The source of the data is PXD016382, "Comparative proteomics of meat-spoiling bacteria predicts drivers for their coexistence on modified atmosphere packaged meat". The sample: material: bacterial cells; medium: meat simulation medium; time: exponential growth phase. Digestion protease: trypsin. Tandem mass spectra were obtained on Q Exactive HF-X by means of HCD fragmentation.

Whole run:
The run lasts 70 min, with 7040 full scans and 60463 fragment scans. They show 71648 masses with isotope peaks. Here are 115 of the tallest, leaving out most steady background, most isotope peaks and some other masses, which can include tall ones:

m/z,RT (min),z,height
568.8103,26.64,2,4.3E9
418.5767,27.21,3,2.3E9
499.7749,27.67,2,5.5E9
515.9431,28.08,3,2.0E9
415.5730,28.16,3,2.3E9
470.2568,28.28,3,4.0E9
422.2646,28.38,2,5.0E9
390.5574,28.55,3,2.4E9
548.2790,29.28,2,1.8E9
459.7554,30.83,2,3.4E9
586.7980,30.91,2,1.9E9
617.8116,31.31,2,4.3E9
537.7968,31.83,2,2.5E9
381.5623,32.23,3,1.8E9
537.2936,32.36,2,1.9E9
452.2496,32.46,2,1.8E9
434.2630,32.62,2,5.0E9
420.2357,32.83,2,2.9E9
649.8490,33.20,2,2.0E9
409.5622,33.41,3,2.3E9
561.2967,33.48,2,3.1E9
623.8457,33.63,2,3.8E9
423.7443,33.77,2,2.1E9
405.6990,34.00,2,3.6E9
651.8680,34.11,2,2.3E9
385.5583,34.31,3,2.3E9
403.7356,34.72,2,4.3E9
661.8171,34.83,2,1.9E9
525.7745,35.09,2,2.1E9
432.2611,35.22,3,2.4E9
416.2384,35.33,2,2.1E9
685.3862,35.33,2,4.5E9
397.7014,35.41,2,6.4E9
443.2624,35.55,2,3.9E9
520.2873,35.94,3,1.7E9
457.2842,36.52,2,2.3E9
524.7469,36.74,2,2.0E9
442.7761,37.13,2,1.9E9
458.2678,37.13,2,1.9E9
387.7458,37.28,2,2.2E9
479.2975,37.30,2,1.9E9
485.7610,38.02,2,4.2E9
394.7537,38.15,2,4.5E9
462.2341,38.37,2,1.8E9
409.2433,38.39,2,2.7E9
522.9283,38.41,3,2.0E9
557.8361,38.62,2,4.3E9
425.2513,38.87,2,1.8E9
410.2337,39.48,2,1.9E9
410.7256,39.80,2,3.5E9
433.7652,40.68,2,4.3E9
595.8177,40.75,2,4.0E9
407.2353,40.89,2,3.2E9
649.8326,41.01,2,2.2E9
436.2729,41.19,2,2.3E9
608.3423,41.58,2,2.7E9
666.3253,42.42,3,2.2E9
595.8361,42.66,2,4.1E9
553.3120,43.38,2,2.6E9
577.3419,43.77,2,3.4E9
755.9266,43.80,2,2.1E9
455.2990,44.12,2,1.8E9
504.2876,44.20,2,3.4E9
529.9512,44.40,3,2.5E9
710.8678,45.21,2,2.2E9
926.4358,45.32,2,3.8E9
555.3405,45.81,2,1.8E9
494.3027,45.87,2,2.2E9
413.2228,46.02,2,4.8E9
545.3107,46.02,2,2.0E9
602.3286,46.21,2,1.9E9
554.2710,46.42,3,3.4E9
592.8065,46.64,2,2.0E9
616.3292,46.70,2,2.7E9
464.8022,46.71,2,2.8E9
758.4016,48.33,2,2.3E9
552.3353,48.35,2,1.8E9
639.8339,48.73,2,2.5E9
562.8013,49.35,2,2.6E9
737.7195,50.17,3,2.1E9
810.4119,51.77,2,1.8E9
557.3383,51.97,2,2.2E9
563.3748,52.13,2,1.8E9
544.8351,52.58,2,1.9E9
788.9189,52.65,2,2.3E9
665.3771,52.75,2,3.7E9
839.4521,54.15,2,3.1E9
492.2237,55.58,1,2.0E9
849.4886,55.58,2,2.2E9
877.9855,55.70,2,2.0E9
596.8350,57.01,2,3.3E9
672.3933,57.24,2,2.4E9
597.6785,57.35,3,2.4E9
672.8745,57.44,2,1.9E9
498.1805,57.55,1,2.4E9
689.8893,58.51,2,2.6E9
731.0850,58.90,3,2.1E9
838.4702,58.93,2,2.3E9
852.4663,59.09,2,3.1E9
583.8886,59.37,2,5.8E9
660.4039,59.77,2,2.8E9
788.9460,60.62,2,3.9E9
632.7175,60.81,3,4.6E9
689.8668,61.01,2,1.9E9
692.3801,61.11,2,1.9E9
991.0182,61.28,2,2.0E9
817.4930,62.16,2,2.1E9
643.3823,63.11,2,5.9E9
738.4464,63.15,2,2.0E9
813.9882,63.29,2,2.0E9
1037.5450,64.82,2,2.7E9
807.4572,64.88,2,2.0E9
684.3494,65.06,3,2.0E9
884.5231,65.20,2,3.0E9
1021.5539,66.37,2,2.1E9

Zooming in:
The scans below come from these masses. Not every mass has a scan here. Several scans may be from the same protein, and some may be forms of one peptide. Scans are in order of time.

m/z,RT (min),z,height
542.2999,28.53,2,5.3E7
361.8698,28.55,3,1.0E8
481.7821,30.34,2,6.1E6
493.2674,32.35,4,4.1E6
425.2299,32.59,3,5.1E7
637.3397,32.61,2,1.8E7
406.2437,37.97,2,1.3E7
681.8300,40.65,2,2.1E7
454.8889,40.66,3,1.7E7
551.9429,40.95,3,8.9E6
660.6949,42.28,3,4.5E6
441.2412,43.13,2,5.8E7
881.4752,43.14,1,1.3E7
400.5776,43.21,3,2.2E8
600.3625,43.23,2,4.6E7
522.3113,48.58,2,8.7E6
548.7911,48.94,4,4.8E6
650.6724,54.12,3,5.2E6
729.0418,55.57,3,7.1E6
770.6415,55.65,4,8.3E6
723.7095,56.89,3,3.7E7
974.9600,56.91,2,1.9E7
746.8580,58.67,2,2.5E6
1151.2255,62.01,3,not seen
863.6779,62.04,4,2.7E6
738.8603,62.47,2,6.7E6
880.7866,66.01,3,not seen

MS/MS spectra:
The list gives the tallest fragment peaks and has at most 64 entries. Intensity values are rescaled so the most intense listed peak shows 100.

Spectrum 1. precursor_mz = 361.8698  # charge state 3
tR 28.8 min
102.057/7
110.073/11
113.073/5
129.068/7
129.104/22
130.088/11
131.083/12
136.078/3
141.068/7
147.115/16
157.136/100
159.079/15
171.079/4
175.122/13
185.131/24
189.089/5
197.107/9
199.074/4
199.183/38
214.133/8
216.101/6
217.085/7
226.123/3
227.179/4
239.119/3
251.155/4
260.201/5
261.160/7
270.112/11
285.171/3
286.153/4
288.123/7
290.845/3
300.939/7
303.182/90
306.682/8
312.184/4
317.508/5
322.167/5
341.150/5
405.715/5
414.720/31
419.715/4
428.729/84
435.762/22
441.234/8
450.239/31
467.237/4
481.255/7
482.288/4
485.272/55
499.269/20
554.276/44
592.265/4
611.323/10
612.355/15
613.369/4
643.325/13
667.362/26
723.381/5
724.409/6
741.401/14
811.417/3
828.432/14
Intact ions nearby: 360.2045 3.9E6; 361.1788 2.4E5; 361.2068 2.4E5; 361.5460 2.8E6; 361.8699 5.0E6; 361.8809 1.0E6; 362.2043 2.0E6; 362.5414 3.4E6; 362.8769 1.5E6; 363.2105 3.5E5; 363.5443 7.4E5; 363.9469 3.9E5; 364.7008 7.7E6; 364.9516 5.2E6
Peptide candidates:
* ALASELHTNK - 99%
From: Septum formation initiator (CNY62_02145, A0A1D2KQ02)
Fragment annotation:
Imm-E	102.057
Imm-H	110.073
y1-H2O	129.104
y1-NH3	130.088
y2^2	131.083
y1	147.115
a2	157.136
b2	185.131
y2	261.160
ASE-H2O internal	270.112
ASE internal	288.123
y5^2	306.682
y7-H2O^2	405.715
y7^2	414.720
y8-H2O^2	441.234
y8^2	450.239
y4-H2O	481.255
y4	499.269
y5	612.355
y6	741.401
y7	828.432

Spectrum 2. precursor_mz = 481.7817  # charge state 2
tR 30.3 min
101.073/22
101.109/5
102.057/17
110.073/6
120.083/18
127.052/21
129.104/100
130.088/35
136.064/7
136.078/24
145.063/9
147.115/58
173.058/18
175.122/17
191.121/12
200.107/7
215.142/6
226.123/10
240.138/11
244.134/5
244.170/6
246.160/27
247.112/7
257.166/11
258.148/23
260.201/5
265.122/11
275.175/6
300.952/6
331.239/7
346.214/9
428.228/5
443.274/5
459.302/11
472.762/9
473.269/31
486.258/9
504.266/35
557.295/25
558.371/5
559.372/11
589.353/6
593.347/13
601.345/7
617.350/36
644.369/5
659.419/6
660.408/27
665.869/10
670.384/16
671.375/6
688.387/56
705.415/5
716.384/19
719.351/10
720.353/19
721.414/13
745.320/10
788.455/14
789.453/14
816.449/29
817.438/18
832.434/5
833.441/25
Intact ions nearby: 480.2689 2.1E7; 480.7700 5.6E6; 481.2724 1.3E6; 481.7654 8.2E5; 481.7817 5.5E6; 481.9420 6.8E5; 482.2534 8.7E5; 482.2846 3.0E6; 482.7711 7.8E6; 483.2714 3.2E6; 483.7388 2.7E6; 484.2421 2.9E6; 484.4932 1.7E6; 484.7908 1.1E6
Peptide candidates:
* RAFEIAQK - 95%
From: Protein DltD (dltD, A0A291KH91)
Fragment annotation:
Imm-Q	101.073
Imm-K	101.109
Imm-E	102.057
Imm-F	120.083
y1-H2O	129.104
y1-NH3	130.088
y1	147.115
y2-H2O	257.166
y2-NH3	258.148
y2	275.175
y3	346.214
y4	459.302
precursor-NH3^2	473.269
b4-H2O	486.258
b4	504.266
a5	589.353
b5	617.350
b6-H2O	670.384
b6	688.387
a7	788.455
a7 iso1	789.453
b7	816.449

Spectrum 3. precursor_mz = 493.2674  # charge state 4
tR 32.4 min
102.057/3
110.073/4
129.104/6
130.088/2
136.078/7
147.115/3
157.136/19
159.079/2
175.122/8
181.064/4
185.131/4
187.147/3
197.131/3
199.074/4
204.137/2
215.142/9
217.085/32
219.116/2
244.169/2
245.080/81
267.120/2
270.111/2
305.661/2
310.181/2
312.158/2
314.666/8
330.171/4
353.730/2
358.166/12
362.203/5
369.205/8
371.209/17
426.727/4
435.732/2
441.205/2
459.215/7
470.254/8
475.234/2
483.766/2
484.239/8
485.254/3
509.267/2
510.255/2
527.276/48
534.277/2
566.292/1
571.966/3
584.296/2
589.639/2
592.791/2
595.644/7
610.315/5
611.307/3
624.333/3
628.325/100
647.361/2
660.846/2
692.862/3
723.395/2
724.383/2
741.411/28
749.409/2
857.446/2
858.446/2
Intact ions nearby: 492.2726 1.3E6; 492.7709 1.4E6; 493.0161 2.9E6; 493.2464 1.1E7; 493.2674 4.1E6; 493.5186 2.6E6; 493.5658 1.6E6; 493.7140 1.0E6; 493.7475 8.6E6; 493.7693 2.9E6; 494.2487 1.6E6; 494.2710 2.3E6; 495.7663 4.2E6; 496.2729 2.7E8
Peptide candidates:
* ALASELHTNKEQLSHYK picked at isotope +1 - 90%
From: Septum formation initiator (CNY62_02145, A0A1D2KQ02)
Fragment annotation:
Imm-E	102.057
Imm-H	110.073
y1-H2O	129.104
y1-NH3	130.088
Imm-Y	136.078
y1	147.115
a2	157.136
b2	185.131
y2	310.181
y4	534.277
y14^3	571.966
y15^3	595.644
y10^2	624.333
y5	647.361
y11^2	692.862
y12^2	749.409
y14^2	857.446

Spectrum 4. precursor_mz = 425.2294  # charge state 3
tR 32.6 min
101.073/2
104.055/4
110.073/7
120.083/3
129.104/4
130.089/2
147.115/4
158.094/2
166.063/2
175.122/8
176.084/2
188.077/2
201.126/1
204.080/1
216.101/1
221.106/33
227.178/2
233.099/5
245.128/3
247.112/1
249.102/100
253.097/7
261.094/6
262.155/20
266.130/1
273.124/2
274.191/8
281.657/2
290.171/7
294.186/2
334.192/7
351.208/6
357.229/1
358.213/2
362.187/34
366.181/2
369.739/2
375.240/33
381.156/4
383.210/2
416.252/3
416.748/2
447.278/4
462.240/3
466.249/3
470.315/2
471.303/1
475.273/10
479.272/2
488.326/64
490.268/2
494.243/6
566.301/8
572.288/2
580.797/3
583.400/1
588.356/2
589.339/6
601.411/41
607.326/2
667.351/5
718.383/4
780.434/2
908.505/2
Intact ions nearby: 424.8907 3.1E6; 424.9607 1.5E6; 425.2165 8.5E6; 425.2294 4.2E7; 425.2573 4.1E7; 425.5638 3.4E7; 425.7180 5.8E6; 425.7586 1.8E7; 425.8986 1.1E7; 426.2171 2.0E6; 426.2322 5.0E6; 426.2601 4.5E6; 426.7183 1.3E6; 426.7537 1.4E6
Peptide candidates:
* IDHQITSQGFK - 90%
From: Protein DltD (dltD, A0A291KH91)
Fragment annotation:
Imm-Q	101.073
Imm-H	110.073
Imm-F	120.083
y1-H2O	129.104
y1-NH3	130.089
y1	147.115
a2	201.126
y2	294.186
y3	351.208
b3	366.181
b8^2	462.240
a4	466.249
y4	479.272
b4	494.243
y5	566.301
y10-NH3^2	572.288
y10^2	580.797
b5	607.326
y6	667.351
y7	780.434
y8	908.505

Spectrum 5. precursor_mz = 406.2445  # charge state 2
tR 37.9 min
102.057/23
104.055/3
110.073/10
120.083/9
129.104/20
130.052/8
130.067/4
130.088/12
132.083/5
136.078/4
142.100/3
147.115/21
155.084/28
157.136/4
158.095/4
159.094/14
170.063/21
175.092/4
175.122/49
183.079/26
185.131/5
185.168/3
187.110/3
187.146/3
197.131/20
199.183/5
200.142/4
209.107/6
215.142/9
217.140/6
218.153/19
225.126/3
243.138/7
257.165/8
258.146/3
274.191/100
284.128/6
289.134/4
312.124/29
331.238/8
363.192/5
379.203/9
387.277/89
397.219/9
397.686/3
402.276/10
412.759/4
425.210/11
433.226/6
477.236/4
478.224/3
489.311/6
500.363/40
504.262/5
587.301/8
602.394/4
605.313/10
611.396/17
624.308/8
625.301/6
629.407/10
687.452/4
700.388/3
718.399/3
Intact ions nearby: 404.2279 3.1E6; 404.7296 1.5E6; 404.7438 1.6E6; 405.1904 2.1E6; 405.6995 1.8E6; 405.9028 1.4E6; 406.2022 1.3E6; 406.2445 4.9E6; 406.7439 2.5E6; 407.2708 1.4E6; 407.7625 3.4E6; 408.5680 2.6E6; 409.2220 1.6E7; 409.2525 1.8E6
Peptide candidates:
* E[-18.0106]AELIVR - 55%
* EAE[-18.0106]LIVR - 30%
From: Septum formation initiator (CNY62_02145, A0A1D2KQ02)
Fragment annotation for the leading candidate:
Imm-E	102.057
a2	155.084
y1-NH3	158.095
y1	175.122
b2	183.079
EL-CO internal	215.142
EL-H2O internal	225.126
EL internal	243.138
y2-NH3	257.165
y2	274.191
a3	284.128
b3	312.124
y3	387.277
b4	425.210
y4	500.363
y5-H2O	611.396
y5	629.407

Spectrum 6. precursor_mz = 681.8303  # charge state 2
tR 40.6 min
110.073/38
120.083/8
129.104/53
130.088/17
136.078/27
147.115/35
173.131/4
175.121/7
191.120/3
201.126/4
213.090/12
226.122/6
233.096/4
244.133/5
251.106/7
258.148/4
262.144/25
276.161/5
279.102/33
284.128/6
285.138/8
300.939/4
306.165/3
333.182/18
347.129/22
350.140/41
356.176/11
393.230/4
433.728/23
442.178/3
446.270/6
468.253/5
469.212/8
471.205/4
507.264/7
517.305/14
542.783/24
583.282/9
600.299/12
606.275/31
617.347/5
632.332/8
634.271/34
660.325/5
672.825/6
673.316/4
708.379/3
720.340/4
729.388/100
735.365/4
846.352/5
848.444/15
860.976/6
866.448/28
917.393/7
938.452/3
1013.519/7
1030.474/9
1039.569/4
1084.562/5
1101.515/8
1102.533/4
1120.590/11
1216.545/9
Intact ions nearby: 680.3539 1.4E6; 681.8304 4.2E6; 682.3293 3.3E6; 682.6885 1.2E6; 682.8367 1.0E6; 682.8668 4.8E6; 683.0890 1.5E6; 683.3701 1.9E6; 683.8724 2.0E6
Peptide candidates:
* YDAFHPDALADK - 99%
From: Protein DltD (dltD, A0A291KH91)
Fragment annotation:
Imm-H	110.073
Imm-F	120.083
y1-H2O	129.104
y1-NH3	130.088
Imm-Y	136.078
y1	147.115
PD internal	213.090
y2-H2O	244.133
a2	251.106
y2	262.144
b2	279.102
PDA internal	284.128
FH internal	285.138
y3	333.182
b3	350.140
AFH internal	356.176
y8^2	433.728
y4	446.270
PDALA internal	468.253
DAFH internal	471.205
y9^2	507.264
y5	517.305
y10^2	542.783
PDALAD internal	583.282
y11^2	600.299
a5	606.275
y6	632.332
b5	634.271
precursor-H2O^2	672.825
precursor-NH3^2	673.316
y7	729.388
b7	846.352
y8-H2O	848.444
y8	866.448
b8	917.393
y9	1013.519
b9	1030.474
y10	1084.562
b10	1101.515
b11	1216.545

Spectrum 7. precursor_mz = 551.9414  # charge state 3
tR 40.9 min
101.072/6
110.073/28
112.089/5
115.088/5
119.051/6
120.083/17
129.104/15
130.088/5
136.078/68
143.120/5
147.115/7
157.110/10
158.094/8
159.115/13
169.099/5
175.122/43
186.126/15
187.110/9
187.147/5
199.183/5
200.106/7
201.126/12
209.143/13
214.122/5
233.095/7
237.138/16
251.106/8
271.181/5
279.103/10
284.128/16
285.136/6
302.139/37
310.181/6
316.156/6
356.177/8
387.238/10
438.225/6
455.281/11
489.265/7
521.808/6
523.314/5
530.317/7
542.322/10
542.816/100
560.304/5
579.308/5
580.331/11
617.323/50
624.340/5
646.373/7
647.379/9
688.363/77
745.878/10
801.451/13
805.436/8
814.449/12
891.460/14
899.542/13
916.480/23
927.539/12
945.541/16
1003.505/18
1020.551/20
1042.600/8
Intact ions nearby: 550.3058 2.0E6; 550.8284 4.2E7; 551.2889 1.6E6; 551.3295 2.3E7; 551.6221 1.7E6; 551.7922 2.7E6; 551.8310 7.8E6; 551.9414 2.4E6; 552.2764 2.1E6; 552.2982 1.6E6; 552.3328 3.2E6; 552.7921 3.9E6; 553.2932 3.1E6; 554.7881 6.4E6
Relative to scan 6, the neutral mass is about 291.16 Da heavier. Recurring here: scan 6's b2 and y1. Shifted by that mass, divided by the ion's charge: scan 6's y3 to 624.340 (y5 here), y7 to 1020.551 (y9 here), y8^2 to 579.308 (y10^2 here), y10^2 to 688.363 (y12^2 here), y11^2 to 745.878 (y13^2 here).
Peptide candidates:
* YDAFHPDALADKYK - 98%
From: Protein DltD (dltD, A0A291KH91)
Fragment annotation:
Imm-H	110.073
Imm-F	120.083
y1-H2O	129.104
y1-NH3	130.088
Imm-Y	136.078
y1	147.115
a2	251.106
b2	279.103
PDA internal	284.128
y2	310.181
AFH internal	356.177
y10^2	579.308
y5	624.340
y12^2	688.363
y13^2	745.878
y9	1020.551

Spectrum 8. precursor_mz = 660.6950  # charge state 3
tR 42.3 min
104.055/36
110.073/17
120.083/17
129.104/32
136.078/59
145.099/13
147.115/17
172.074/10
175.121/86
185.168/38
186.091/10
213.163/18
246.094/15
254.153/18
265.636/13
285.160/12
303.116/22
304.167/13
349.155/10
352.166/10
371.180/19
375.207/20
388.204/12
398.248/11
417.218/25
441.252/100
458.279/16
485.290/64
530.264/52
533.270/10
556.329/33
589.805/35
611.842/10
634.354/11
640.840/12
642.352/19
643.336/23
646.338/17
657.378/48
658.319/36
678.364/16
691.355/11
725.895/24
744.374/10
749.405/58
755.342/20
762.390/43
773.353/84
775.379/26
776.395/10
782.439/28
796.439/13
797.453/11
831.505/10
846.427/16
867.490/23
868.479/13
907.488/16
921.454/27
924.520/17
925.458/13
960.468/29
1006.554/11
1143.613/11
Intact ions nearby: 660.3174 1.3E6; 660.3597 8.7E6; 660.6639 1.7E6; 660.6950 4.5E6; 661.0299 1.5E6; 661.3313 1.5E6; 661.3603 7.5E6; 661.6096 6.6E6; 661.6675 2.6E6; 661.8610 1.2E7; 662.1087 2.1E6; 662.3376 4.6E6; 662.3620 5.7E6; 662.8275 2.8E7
Peptide candidates:
* MNGLIGIHHVTAITSSAEK picked at isotope +1 - 99%
From: Hydroquinone-specific extradiol dioxygenase (mhqA, A0A2X0RZK8)
Fragment annotation:
Imm-M	104.055
Imm-H	110.073
y1-H2O	129.104
y1	147.115
b2	246.094
b3	303.116
y12^2	640.840
y14^2	725.895
y15^2	782.439
y17^2	867.490
y9	907.488
y18^2	924.520
y10	1006.554
y11	1143.613

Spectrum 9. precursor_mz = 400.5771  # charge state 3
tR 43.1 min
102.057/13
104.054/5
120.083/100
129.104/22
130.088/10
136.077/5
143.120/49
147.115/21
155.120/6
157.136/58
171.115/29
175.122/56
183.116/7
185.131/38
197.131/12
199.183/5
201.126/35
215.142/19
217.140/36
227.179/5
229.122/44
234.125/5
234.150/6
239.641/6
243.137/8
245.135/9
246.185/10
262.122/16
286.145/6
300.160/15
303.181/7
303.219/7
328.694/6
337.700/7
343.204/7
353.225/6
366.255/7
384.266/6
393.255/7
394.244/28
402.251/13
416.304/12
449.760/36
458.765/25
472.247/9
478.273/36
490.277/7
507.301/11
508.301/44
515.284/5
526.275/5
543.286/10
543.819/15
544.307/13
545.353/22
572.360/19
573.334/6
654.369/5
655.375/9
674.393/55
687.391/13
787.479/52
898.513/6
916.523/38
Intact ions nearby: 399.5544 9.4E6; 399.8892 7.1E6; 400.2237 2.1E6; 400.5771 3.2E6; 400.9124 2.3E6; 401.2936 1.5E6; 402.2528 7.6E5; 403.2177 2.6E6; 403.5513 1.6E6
Peptide candidates:
* LAVEIEELKR - 99%
From: Septum formation initiator (CNY62_02145, A0A1D2KQ02)
Fragment annotation:
Imm-E	102.057
AV-CO internal	143.120
a2	157.136
AV internal	171.115
y1	175.122
b2	185.131
VE-CO internal	201.126
EI-CO internal	215.142
VE internal	229.122
EI internal	243.137
AVE internal	300.160
y2	303.219
y5-H2O^2	328.694
y5^2	337.700
y6^2	394.244
y3	416.304
y7-H2O^2	449.760
y7^2	458.765
y8^2	508.301
y9^2	543.819
y4	545.353
b6	655.375
y5	674.393
y6	787.479
y7-H2O	898.513
y7	916.523
Probable co-eluting peptide: KVDEAFNFVK (3+, m/z 399.55): y1 147.115, y2 246.185, b3 343.204, y3 393.255, b4 472.247, y4 507.301, b5 543.286, y5 654.369

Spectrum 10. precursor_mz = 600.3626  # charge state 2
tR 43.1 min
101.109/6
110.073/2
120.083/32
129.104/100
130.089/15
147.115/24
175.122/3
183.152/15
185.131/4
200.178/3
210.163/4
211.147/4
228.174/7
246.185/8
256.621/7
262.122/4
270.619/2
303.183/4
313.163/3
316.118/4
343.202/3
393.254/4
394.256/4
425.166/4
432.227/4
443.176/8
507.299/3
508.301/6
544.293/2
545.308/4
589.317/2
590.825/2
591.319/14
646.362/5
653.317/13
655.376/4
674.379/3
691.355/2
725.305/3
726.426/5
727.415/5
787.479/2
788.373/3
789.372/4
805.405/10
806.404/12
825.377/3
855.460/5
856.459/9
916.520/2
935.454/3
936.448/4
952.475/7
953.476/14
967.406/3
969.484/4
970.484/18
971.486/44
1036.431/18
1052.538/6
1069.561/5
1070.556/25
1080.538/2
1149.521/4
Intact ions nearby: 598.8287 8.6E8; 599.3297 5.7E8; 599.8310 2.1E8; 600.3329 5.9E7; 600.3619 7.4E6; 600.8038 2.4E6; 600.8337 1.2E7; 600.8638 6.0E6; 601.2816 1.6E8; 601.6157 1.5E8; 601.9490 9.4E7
Same neutral mass as scan 9, in a different charge state and at about the same time. Recurring here: that scan's b2, b6, y1, y6, y7 and y8^2.
Peptide candidates:
* LAVEIEELKR - 90%
From: Septum formation initiator (CNY62_02145, A0A1D2KQ02)
Fragment annotation:
Imm-K	101.109
y1	175.122
b2	185.131
y8^2	508.301
b6	655.376
y6	787.479
y7	916.520
Probable co-eluting peptide: KVDEAFNFVK (2+, m/z 598.83): y1 147.115, b2 228.174, y2 246.185, b3 343.202, y3 393.254, y4 507.299, y8 969.484

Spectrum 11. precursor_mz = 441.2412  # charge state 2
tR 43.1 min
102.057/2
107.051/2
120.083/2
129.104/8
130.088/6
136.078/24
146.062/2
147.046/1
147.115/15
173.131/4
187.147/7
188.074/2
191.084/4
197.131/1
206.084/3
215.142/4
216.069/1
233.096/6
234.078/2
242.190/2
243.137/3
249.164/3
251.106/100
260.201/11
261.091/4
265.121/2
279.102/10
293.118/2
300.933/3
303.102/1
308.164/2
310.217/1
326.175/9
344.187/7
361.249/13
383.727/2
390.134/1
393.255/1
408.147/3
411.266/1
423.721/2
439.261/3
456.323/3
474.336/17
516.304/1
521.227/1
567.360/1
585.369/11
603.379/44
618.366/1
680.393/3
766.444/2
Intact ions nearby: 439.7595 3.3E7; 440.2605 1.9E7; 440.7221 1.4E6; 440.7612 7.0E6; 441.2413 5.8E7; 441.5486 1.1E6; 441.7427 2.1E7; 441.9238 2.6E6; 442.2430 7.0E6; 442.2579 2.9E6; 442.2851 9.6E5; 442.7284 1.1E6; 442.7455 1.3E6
Peptide candidates:
* DYELTIK - 99%
From: Septum formation initiator (CNY62_02145, A0A1D2KQ02)
Fragment annotation:
Imm-E	102.057
y1-H2O	129.104
y1-NH3	130.088
Imm-Y	136.078
y1	147.115
LT-CO internal	187.147
LT-H2O internal	197.131
LT internal	215.142
y2-H2O	242.190
EL internal	243.137
a2	251.106
y2	260.201
b2-H2O	261.091
YE-CO internal	265.121
b2	279.102
YE internal	293.118
ELT-H2O internal	326.175
ELT internal	344.187
y3	361.249
y6^2	383.727
b3-H2O	390.134
b3	408.147
y4-H2O	456.323
y4	474.336
b4	521.227
y5-H2O	585.369
y5	603.379
y6	766.444

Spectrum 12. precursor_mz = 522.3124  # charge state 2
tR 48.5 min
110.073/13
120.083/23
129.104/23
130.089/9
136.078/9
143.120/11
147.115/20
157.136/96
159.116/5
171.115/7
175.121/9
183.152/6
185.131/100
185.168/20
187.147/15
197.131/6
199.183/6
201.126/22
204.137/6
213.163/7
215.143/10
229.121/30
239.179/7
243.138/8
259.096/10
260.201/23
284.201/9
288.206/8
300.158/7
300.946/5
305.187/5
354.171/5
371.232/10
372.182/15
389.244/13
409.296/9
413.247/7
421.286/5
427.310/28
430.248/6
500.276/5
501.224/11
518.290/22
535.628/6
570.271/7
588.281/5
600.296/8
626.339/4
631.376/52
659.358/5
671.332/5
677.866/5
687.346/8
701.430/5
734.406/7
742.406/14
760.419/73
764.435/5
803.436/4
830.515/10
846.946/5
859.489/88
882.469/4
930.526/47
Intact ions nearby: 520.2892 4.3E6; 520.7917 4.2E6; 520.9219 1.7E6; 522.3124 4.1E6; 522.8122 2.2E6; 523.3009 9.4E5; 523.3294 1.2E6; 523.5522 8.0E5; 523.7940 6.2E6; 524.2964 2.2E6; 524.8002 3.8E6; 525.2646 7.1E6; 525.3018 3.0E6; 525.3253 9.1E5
Relative to scan 9, this peptide measures about 156.10 Da lighter. Shared peaks include scan 9's b2. Shifted by that mass: that scan's y2 to 147.115 (y1 here), y3 to 260.201 (y2 here), y4 to 389.244 (y3 here), y5 to 518.290 (y4 here), y6 to 631.376 (y5 here).
Peptide candidates:
* LAVEIEELK - 99%
From: Septum formation initiator (CNY62_02145, A0A1D2KQ02)
Fragment annotation:
y1-H2O	129.104
y1-NH3	130.089
AV-CO internal	143.120
y1	147.115
a2	157.136
AV internal	171.115
b2	185.131
VE-CO internal	201.126
EI-CO internal	215.143
VE internal	229.121
EI internal	243.138
EE internal	259.096
y2	260.201
b3	284.201
AVE internal	300.158
EIE-H2O internal	354.171
y3-H2O	371.232
EIE internal	372.182
y3	389.244
b4	413.247
y7^2	430.248
y4-H2O	500.276
EIEE internal	501.224
y4	518.290
y5	631.376
y6-H2O	742.406
y6	760.419
y7	859.489
y8	930.526

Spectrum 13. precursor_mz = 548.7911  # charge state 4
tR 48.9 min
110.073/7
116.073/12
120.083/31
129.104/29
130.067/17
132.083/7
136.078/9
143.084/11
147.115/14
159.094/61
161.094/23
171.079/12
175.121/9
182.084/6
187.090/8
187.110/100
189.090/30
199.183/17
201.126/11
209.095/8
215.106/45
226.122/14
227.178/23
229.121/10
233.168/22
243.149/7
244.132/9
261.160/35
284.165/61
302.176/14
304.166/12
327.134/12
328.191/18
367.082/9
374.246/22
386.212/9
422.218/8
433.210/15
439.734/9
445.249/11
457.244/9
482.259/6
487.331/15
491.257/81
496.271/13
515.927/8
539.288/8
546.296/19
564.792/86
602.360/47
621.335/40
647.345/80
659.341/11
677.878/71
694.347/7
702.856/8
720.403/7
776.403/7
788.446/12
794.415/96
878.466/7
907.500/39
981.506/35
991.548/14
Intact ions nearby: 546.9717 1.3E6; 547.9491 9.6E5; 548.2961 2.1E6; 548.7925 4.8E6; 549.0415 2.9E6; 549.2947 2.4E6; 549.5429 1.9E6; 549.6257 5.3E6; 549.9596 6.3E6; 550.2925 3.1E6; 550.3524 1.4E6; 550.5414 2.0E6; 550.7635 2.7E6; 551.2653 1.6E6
Peptide candidates:
* NKDVIGNHIPDNSWDILNK - 99%
From: Protein DltD (dltD, A0A291KH91)
Fragment annotation:
Imm-H	110.073
y1-H2O	129.104
y1	147.115
Imm-W	159.094
b3-NH3^2	171.079
b2-NH3	226.122
b2	243.149
y2-NH3	244.132
y2	261.160
PDN internal	327.134
DVI internal	328.191
y3	374.246
y6-NH3^2	386.212
IGNH internal	422.218
b8^2	439.734
b4	457.244
y4	487.331
y5	602.360
b12^2	659.341
b13-NH3^2	694.347
b13^2	702.856
y6	788.446
b8	878.466
b9	991.548
Probable co-eluting peptide: STLFTLEER (2+, m/z 548.30): y1 175.121, b2 189.090, b3 302.176, y2 304.166, y3 433.210, y4 546.296, y5 647.345, y6 794.415, y7 907.500

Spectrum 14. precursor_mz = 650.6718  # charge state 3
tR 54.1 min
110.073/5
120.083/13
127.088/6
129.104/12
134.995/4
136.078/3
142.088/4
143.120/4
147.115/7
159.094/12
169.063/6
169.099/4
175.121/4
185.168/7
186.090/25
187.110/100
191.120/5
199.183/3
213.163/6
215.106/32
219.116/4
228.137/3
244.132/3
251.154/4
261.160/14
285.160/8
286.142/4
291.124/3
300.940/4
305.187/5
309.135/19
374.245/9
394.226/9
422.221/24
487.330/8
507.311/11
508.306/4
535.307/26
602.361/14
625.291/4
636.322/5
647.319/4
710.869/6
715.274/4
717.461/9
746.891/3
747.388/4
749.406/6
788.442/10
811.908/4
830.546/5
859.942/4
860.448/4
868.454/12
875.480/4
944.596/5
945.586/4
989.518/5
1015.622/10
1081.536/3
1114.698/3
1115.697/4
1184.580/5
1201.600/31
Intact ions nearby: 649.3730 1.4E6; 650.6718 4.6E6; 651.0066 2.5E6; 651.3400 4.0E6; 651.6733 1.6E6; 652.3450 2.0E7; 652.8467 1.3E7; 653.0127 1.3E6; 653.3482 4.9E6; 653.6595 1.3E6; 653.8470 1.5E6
Against scan 13, the neutral mass is about 242.14 Da lighter. Recurring here: that scan's y1, y2, y3, y4, y5 and y6. Moved by the same mass: scan 13's b4 to 215.106 (b2 here), b8 to 636.322 (b6 here), b9 to 749.406 (b7 here).
Peptide candidates:
* DVIGNHIPDNSWDILNK - 99%
From: Protein DltD (dltD, A0A291KH91)
Fragment annotation:
Imm-H	110.073
y1-H2O	129.104
y1	147.115
Imm-W	159.094
VI-CO internal	185.168
a2	187.110
VI internal	213.163
b2	215.106
LN internal	228.137
y2-NH3	244.132
HI internal	251.154
y2	261.160
IGN internal	285.160
GNH internal	309.135
y3	374.245
IGNH internal	422.221
y4	487.330
y5	602.361
b6	636.322
PDNSWD internal	715.274
b7	749.406
y6	788.442
y14^2	811.908
y15-NH3^2	859.942
y15-NH3^2 iso1	860.448
y15^2	868.454
y7	875.480
y8	989.518
y10-NH3	1184.580
y10	1201.600

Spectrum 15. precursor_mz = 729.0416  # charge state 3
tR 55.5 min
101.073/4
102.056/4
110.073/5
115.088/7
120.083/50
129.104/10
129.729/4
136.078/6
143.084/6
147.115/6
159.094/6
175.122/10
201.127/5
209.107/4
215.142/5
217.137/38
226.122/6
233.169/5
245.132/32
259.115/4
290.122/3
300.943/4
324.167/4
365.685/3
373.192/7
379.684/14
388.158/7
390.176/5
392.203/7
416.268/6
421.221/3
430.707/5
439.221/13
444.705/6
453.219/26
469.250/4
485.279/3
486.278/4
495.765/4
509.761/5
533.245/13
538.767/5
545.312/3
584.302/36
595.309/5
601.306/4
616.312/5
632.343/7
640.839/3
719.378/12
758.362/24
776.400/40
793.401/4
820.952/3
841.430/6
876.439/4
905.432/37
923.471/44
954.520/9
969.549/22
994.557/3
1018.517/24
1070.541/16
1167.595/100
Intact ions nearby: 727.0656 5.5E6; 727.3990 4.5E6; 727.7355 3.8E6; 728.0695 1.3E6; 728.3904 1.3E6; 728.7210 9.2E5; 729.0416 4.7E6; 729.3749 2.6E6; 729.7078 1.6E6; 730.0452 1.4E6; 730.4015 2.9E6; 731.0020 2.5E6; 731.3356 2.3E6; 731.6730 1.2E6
Peptide candidates:
* AAM[+15.9949]KDPQFIPFFGSSELQR - 99%
From: Protein DltD (dltD, A0A291KH91)
Fragment annotation:
Imm-Q	101.073
Imm-E	102.056
a2	115.088
Imm-F	120.083
b2	143.084
y1	175.122
PF-CO internal	217.137
b3-CH4SO	226.122
PF internal	245.132
b3	290.122
PQF internal	373.192
b7^2	379.684
PFF internal	392.203
y3	416.268
b8-NH3^2	444.705
b8^2	453.219
b5-CH4SO	469.250
PQFI internal	486.278
b9^2	509.761
b5	533.245
y4	545.312
y10^2	584.302
y5	632.343
y11^2	640.839
y6	719.378
b7	758.362
y7	776.400
b8-CH4SO	841.430
b8	905.432
y8	923.471
b9-CH4SO	954.520
b9	1018.517
y9	1070.541
y10	1167.595

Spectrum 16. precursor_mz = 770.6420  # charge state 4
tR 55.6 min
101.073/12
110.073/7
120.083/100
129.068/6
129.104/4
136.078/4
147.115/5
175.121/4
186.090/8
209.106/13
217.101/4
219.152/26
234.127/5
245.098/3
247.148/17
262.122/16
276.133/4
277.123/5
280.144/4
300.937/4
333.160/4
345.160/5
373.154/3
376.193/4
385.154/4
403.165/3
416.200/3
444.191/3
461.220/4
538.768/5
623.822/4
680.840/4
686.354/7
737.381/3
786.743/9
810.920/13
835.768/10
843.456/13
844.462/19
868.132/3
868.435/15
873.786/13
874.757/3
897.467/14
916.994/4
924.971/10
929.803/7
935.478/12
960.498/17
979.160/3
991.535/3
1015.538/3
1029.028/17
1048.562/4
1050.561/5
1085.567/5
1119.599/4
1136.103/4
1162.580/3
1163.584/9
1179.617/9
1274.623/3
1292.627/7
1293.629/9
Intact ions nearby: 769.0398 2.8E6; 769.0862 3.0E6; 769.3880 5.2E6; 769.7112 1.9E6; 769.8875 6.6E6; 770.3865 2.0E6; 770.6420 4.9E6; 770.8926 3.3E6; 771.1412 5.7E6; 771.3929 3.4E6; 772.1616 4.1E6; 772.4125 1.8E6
Peptide candidates:
* GAFNANFSTLHAIDFINNTNINETERR - 99%
From: Protein DltD (dltD, A0A291KH91)
Fragment annotation:
a2	101.073
Imm-H	110.073
Imm-F	120.083
b2	129.068
y1	175.121
NA internal	186.090
HA internal	209.106
FN-CO internal	234.127
FN internal	262.122
AFN internal	333.160
b4-NH3	373.154
IDF internal	376.193
b5-NH3	444.191
b5	461.220
y10^2	623.822
y11^2	680.840
y17^3	686.354
y12^2	737.381
y20^3	786.743
y13^2	810.920
y21^3	835.768
y14^2	868.435
y22^3	873.786
y23^3	897.467
y15^2	924.971
y24^3	935.478
y16^2	960.498
y17^2	1029.028
y18^2	1085.567
y19^2	1136.103
y20^2	1179.617

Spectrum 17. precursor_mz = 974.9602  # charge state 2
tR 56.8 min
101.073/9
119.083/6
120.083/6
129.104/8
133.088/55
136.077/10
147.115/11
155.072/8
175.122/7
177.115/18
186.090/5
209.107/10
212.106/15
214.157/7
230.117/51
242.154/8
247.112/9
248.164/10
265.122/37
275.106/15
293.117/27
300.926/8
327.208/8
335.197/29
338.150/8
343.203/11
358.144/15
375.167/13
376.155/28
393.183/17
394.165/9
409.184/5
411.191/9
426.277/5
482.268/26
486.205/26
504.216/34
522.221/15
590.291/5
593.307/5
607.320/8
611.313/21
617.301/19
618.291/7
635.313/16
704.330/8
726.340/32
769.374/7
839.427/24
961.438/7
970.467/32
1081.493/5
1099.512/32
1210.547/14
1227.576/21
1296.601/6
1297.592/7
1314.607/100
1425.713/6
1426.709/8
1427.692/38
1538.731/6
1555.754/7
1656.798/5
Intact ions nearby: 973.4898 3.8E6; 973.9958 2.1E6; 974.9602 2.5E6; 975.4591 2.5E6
Peptide candidates:
* EYTQLSQEMLDEFSTK - 99%
From: Protein DltD (dltD, A0A291KH91)
Fragment annotation:
Imm-Q	101.073
Imm-F	120.083
y1-H2O	129.104
Imm-Y	136.077
y1	147.115
TQ-H2O internal	212.106
QL-CO internal	214.157
TQ internal	230.117
QL internal	242.154
y2	248.164
a2	265.122
b2-H2O	275.106
b2	293.117
y3	335.197
TQL internal	343.203
b3-H2O	376.155
YTQ internal	393.183
b3	394.165
y4	482.268
b4-H2O	504.216
y5-H2O	593.307
a5	607.320
y5	611.313
b5-H2O	617.301
b5-NH3	618.291
b5	635.313
b6-H2O	704.330
y6	726.340
y13-H2O^2	769.374
y7	839.427
b8-H2O	961.438
y8	970.467
y9-H2O	1081.493
y9	1099.512
y10-NH3	1210.547
y10	1227.576
y11-H2O	1296.601
y11	1314.607
y12	1427.692
y13-NH3	1538.731
y13	1555.754
y14	1656.798

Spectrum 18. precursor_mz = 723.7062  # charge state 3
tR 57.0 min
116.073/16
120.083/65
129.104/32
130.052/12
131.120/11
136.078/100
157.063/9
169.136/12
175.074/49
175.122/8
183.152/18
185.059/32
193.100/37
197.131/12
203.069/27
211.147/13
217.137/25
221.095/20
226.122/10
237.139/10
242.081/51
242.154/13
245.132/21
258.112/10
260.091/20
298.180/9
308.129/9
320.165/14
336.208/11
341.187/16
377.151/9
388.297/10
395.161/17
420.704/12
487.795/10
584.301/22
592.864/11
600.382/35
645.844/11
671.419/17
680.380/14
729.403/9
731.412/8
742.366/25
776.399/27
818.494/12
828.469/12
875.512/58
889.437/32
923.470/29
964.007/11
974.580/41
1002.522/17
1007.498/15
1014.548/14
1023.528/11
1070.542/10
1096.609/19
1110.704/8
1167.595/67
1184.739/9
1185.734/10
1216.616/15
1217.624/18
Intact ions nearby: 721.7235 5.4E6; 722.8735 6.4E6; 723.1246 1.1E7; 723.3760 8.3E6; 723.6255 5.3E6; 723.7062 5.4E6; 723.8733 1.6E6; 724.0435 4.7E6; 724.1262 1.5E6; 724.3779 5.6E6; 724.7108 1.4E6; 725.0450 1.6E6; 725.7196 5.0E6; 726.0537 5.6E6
Compared with scan 15, the neutral mass is about 16.01 Da lighter. The peaks in common include scan 15's y1, y7, y8, y9, y10 and y10^2. Moved by the same mass: scan 15's b7 to 742.366, b8 to 889.437, b9 to 1002.522.
Peptide candidates:
* AAMKDPQFIPFFGSSELQR - 90%
From: Protein DltD (dltD, A0A291KH91)
Fragment annotation:
Imm-F	120.083
y1	175.122
b4-NH3^2	193.100
KDP internal	341.187
y10^2	584.301
b7	742.366
y7	776.399
b8	889.437
y8	923.470
b9	1002.522
y9	1070.542
y10	1167.595

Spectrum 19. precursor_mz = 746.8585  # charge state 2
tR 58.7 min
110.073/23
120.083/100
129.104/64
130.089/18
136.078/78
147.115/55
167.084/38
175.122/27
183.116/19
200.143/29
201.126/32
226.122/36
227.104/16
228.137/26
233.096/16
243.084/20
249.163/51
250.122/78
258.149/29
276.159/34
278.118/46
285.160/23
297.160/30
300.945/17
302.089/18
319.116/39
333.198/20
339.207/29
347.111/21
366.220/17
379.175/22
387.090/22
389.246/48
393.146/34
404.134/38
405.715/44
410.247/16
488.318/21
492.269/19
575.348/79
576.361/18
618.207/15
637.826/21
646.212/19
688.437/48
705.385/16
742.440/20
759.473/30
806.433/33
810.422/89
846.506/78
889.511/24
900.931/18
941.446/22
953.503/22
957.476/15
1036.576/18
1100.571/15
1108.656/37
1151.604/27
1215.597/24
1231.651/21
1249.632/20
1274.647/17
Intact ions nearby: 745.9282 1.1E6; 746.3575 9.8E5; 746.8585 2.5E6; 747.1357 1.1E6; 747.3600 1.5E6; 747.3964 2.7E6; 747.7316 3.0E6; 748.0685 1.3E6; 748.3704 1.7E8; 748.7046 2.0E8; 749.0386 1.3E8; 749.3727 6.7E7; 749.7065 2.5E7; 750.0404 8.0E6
Peptide candidates:
* NYDFFTNVLGM[+15.9949]R - 99%
From: Hydroquinone-specific extradiol dioxygenase (mhqA, A0A2X0RZK8)
Fragment annotation:
Imm-F	120.083
Imm-Y	136.078
y1	175.122
a2	250.122
b2	278.118
b3	393.146
y4	492.269
y6	705.385
y7	806.433
y8	953.503
y9-CH4SO	1036.576
y9	1100.571
y10-CH4SO	1151.604
y10	1215.597

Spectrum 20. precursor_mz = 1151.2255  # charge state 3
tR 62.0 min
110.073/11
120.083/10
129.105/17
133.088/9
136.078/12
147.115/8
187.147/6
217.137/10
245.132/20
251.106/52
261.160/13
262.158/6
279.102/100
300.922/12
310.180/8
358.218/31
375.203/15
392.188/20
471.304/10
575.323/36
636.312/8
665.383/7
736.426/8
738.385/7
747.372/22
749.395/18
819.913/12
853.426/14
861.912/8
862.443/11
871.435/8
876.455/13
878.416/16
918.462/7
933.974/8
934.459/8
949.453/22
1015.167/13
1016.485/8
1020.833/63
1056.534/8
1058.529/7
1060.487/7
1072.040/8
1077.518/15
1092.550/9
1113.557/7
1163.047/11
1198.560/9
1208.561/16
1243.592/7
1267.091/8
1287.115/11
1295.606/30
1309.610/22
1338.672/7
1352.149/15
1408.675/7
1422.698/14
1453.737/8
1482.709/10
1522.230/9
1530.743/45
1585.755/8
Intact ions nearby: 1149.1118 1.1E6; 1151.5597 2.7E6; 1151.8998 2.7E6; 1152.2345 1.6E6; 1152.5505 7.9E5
Peptide candidates:
* DYIPFLIGHAGTESLDHYLTMQAMGDSLNNK - 90%
From: Protein DltD (dltD, A0A291KH91)
Fragment annotation:
Imm-H	110.073
Imm-F	120.083
y1-H2O	129.105
Imm-Y	136.078
y1	147.115
PF-CO internal	217.137
PF internal	245.132
a2	251.106
y2	261.160
b2	279.102
IPF internal	358.218
y3	375.203
b3	392.188
IPFL internal	471.304
y5	575.323
b5	636.312
PFLIGH internal	665.383
y7	747.372
b6	749.395
y15^2	861.912
y8	878.416
b17^2	933.974
y9	949.453
y28^3	1020.833
y29^3	1058.529
y10-NH3	1060.487
b19^2	1072.040
y10	1077.518
b20-H2O^2	1113.557
y21^2	1163.047
y22^2	1198.560
y11	1208.561
b22-NH3^2	1243.592
y23^2	1267.091
y24^2	1295.606
y12	1309.610
y25^2	1352.149
y26^2	1408.675
y13	1422.698
b27^2	1482.709
y28-NH3^2	1522.230
y28^2	1530.743
y14	1585.755

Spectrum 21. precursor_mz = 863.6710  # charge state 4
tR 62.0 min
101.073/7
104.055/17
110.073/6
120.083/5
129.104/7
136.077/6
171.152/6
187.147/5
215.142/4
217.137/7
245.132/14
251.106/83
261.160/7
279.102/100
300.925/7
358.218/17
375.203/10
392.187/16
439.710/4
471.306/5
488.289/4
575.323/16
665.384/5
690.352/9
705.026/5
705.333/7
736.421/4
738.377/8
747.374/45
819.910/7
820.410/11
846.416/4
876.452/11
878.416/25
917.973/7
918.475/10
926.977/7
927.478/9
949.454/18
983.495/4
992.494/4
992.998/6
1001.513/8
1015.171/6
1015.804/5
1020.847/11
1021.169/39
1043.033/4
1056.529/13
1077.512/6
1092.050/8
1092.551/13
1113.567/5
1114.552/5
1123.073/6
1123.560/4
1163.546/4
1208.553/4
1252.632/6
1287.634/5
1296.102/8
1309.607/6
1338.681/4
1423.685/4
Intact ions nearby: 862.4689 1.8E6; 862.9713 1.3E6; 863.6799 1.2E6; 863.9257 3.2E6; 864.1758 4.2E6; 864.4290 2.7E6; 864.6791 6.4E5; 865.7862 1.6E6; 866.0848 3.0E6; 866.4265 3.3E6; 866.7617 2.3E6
Same neutral mass as scan 20, in a different charge state and at about the same time. The peaks in common include scan 20's y5, y7, y8, y9, y10, y11, y12 and y28^3.
Peptide candidates:
* DYIPFLIGHAGTESLDHYLTMQAMGDSLNNK - 90%
From: Protein DltD (dltD, A0A291KH91)
Fragment annotation:
Imm-Q	101.073
Imm-M	104.055
Imm-H	110.073
Imm-F	120.083
y1-H2O	129.104
Imm-Y	136.077
LT-CO internal	187.147
LT internal	215.142
PF-CO internal	217.137
PF internal	245.132
a2	251.106
y2	261.160
b2	279.102
IPF internal	358.218
y3	375.203
b3	392.187
y8^2	439.710
IPFL internal	471.306
y4	488.289
y5	575.323
PFLIGH internal	665.384
y6	690.352
y7	747.374
y8	878.416
y9	949.454
y28^3	1020.847
y10	1077.512
b20-H2O^2	1113.567
y11	1208.553
b23^2	1287.634
y12	1309.607

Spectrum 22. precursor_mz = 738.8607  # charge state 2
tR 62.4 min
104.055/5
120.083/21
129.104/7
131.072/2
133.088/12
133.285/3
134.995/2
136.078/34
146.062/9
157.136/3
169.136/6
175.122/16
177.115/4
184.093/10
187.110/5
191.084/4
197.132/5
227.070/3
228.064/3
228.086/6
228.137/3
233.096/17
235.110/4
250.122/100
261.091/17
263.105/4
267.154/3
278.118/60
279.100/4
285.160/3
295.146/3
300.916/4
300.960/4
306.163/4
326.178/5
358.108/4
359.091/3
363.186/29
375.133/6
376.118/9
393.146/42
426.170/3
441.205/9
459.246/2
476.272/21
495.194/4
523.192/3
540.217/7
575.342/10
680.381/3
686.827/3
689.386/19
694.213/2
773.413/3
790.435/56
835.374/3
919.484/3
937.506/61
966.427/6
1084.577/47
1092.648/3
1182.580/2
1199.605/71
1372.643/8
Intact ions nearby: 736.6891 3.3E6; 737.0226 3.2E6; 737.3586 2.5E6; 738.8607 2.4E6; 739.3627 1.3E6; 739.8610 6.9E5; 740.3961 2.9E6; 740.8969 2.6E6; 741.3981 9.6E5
Relative to scan 19, this peptide measures about 16.00 Da lighter. Recurring here: that scan's b2, b3 and y1. Shifted by that mass: that scan's y4 to 476.272, y6 to 689.386, y7 to 790.435, y8 to 937.506, y9 to 1084.577.
Peptide candidates:
* NYDFFTNVLGMR - 99%
From: Hydroquinone-specific extradiol dioxygenase (mhqA, A0A2X0RZK8)
Fragment annotation:
Imm-M	104.055
Imm-F	120.083
Imm-Y	136.078
y1	175.122
DF-CO internal	235.110
a2	250.122
b2-NH3	261.091
DF internal	263.105
FF-CO internal	267.154
b2	278.118
YD internal	279.100
FF internal	295.146
y2	306.163
y3	363.186
b3-H2O	375.133
b3-NH3	376.118
b3	393.146
YDF internal	426.170
y4-NH3	459.246
y4	476.272
b4-NH3	523.192
b4	540.217
y5	575.342
y6	689.386
y7-NH3	773.413
y7	790.435
y8	937.506
y9	1084.577
y10-NH3	1182.580
y10	1199.605

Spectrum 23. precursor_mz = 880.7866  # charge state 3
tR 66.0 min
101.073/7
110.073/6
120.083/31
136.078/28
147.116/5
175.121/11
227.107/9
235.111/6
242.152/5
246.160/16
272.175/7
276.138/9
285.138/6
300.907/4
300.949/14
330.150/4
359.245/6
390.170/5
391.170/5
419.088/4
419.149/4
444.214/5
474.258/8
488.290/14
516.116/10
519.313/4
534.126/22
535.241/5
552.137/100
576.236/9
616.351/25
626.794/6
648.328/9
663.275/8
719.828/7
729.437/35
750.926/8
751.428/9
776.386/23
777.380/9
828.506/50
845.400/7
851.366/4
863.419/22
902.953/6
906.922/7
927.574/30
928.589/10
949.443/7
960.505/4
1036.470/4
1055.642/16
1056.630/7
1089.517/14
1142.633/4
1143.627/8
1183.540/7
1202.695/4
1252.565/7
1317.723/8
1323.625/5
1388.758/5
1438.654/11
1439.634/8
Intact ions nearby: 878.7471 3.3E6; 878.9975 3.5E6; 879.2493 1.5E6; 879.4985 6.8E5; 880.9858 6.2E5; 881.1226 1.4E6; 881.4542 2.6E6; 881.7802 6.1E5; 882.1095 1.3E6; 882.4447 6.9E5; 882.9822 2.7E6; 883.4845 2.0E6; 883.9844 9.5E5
Peptide candidates:
* HFSYLQSPEYADFQVVLQELAR - 99%
From: Protein DltD (dltD, A0A291KH91)
Fragment annotation:
Imm-Q	101.073
Imm-H	110.073
Imm-F	120.083
Imm-Y	136.078
y1	175.121
PE internal	227.107
FS internal	235.111
LQ internal	242.152
y2	246.160
FQ internal	276.138
b2	285.138
y3	359.245
PEY internal	390.170
DFQ internal	391.170
y4	488.290
y9-H2O^2	519.313
b4	535.241
PEYAD internal	576.236
y5	616.351
b10^2	626.794
b5	648.328
b12^2	719.828
y6	729.437
b6	776.386
y7	828.506
b7-H2O	845.400
b7	863.419
b15^2	906.922
y8	927.574
y9	1055.642
b9	1089.517
y10	1202.695
y11	1317.723
b11	1323.625
y12	1388.758
b12	1438.654

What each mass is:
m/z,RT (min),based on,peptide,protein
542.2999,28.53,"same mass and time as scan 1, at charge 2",ALASELHTNK,Septum formation initiator (A0A1D2KQ02)
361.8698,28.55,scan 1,ALASELHTNK,Septum formation initiator (A0A1D2KQ02)
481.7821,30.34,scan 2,RAFEIAQK,dltD
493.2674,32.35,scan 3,ALASELHTNKEQLSHYK picked at isotope +1,Septum formation initiator (A0A1D2KQ02)
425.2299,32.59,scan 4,IDHQITSQGFK,dltD
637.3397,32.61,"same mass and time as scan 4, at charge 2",IDHQITSQGFK,dltD
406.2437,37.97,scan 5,E[-18.0106]AELIVR (site uncertain),Septum formation initiator (A0A1D2KQ02)
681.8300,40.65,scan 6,YDAFHPDALADK,dltD
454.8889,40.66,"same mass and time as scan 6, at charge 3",YDAFHPDALADK,dltD
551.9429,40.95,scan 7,YDAFHPDALADKYK,dltD
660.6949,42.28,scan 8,MNGLIGIHHVTAITSSAEK picked at isotope +1,mhqA
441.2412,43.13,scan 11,DYELTIK,Septum formation initiator (A0A1D2KQ02)
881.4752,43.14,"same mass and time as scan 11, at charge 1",DYELTIK,Septum formation initiator (A0A1D2KQ02)
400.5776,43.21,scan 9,LAVEIEELKR,Septum formation initiator (A0A1D2KQ02)
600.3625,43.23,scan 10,LAVEIEELKR,Septum formation initiator (A0A1D2KQ02)
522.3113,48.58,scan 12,LAVEIEELK,Septum formation initiator (A0A1D2KQ02)
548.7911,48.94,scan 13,NKDVIGNHIPDNSWDILNK,dltD
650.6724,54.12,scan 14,DVIGNHIPDNSWDILNK,dltD
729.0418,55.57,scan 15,AAM[+15.9949]KDPQFIPFFGSSELQR,dltD
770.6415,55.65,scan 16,GAFNANFSTLHAIDFINNTNINETERR,dltD
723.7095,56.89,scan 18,AAMKDPQFIPFFGSSELQR,dltD
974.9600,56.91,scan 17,EYTQLSQEMLDEFSTK,dltD
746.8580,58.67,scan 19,NYDFFTNVLGM[+15.9949]R,mhqA
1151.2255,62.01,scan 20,DYIPFLIGHAGTESLDHYLTMQAMGDSLNNK,dltD
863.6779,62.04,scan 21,DYIPFLIGHAGTESLDHYLTMQAMGDSLNNK,dltD
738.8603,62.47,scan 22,NYDFFTNVLGMR,mhqA
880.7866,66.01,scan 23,HFSYLQSPEYADFQVVLQELAR,dltD

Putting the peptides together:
- Scans 1, 3, 5, 9, 10, 11 and 12: 6 peptides of Septum formation initiator (CNY62_02145, A0A1D2KQ02). These scans cover residues 35-41, 45-61, 88-94 and 114-123 of its 200 residues.
- Scans 2, 4, 6, 7, 13, 14, 15, 16, 17, 18, 20, 21 and 23: 11 peptides of Protein DltD (dltD, A0A291KH91). These scans cover residues 57-89, 91-121, 140-166, 215-233, 250-257, 288-309 and 327-353 of its 414 residues.
- Scans 8, 19 and 22: 2 peptides of Hydroquinone-specific extradiol dioxygenase (mhqA, A0A2X0RZK8). These scans cover residues 1-31 of its 325 residues.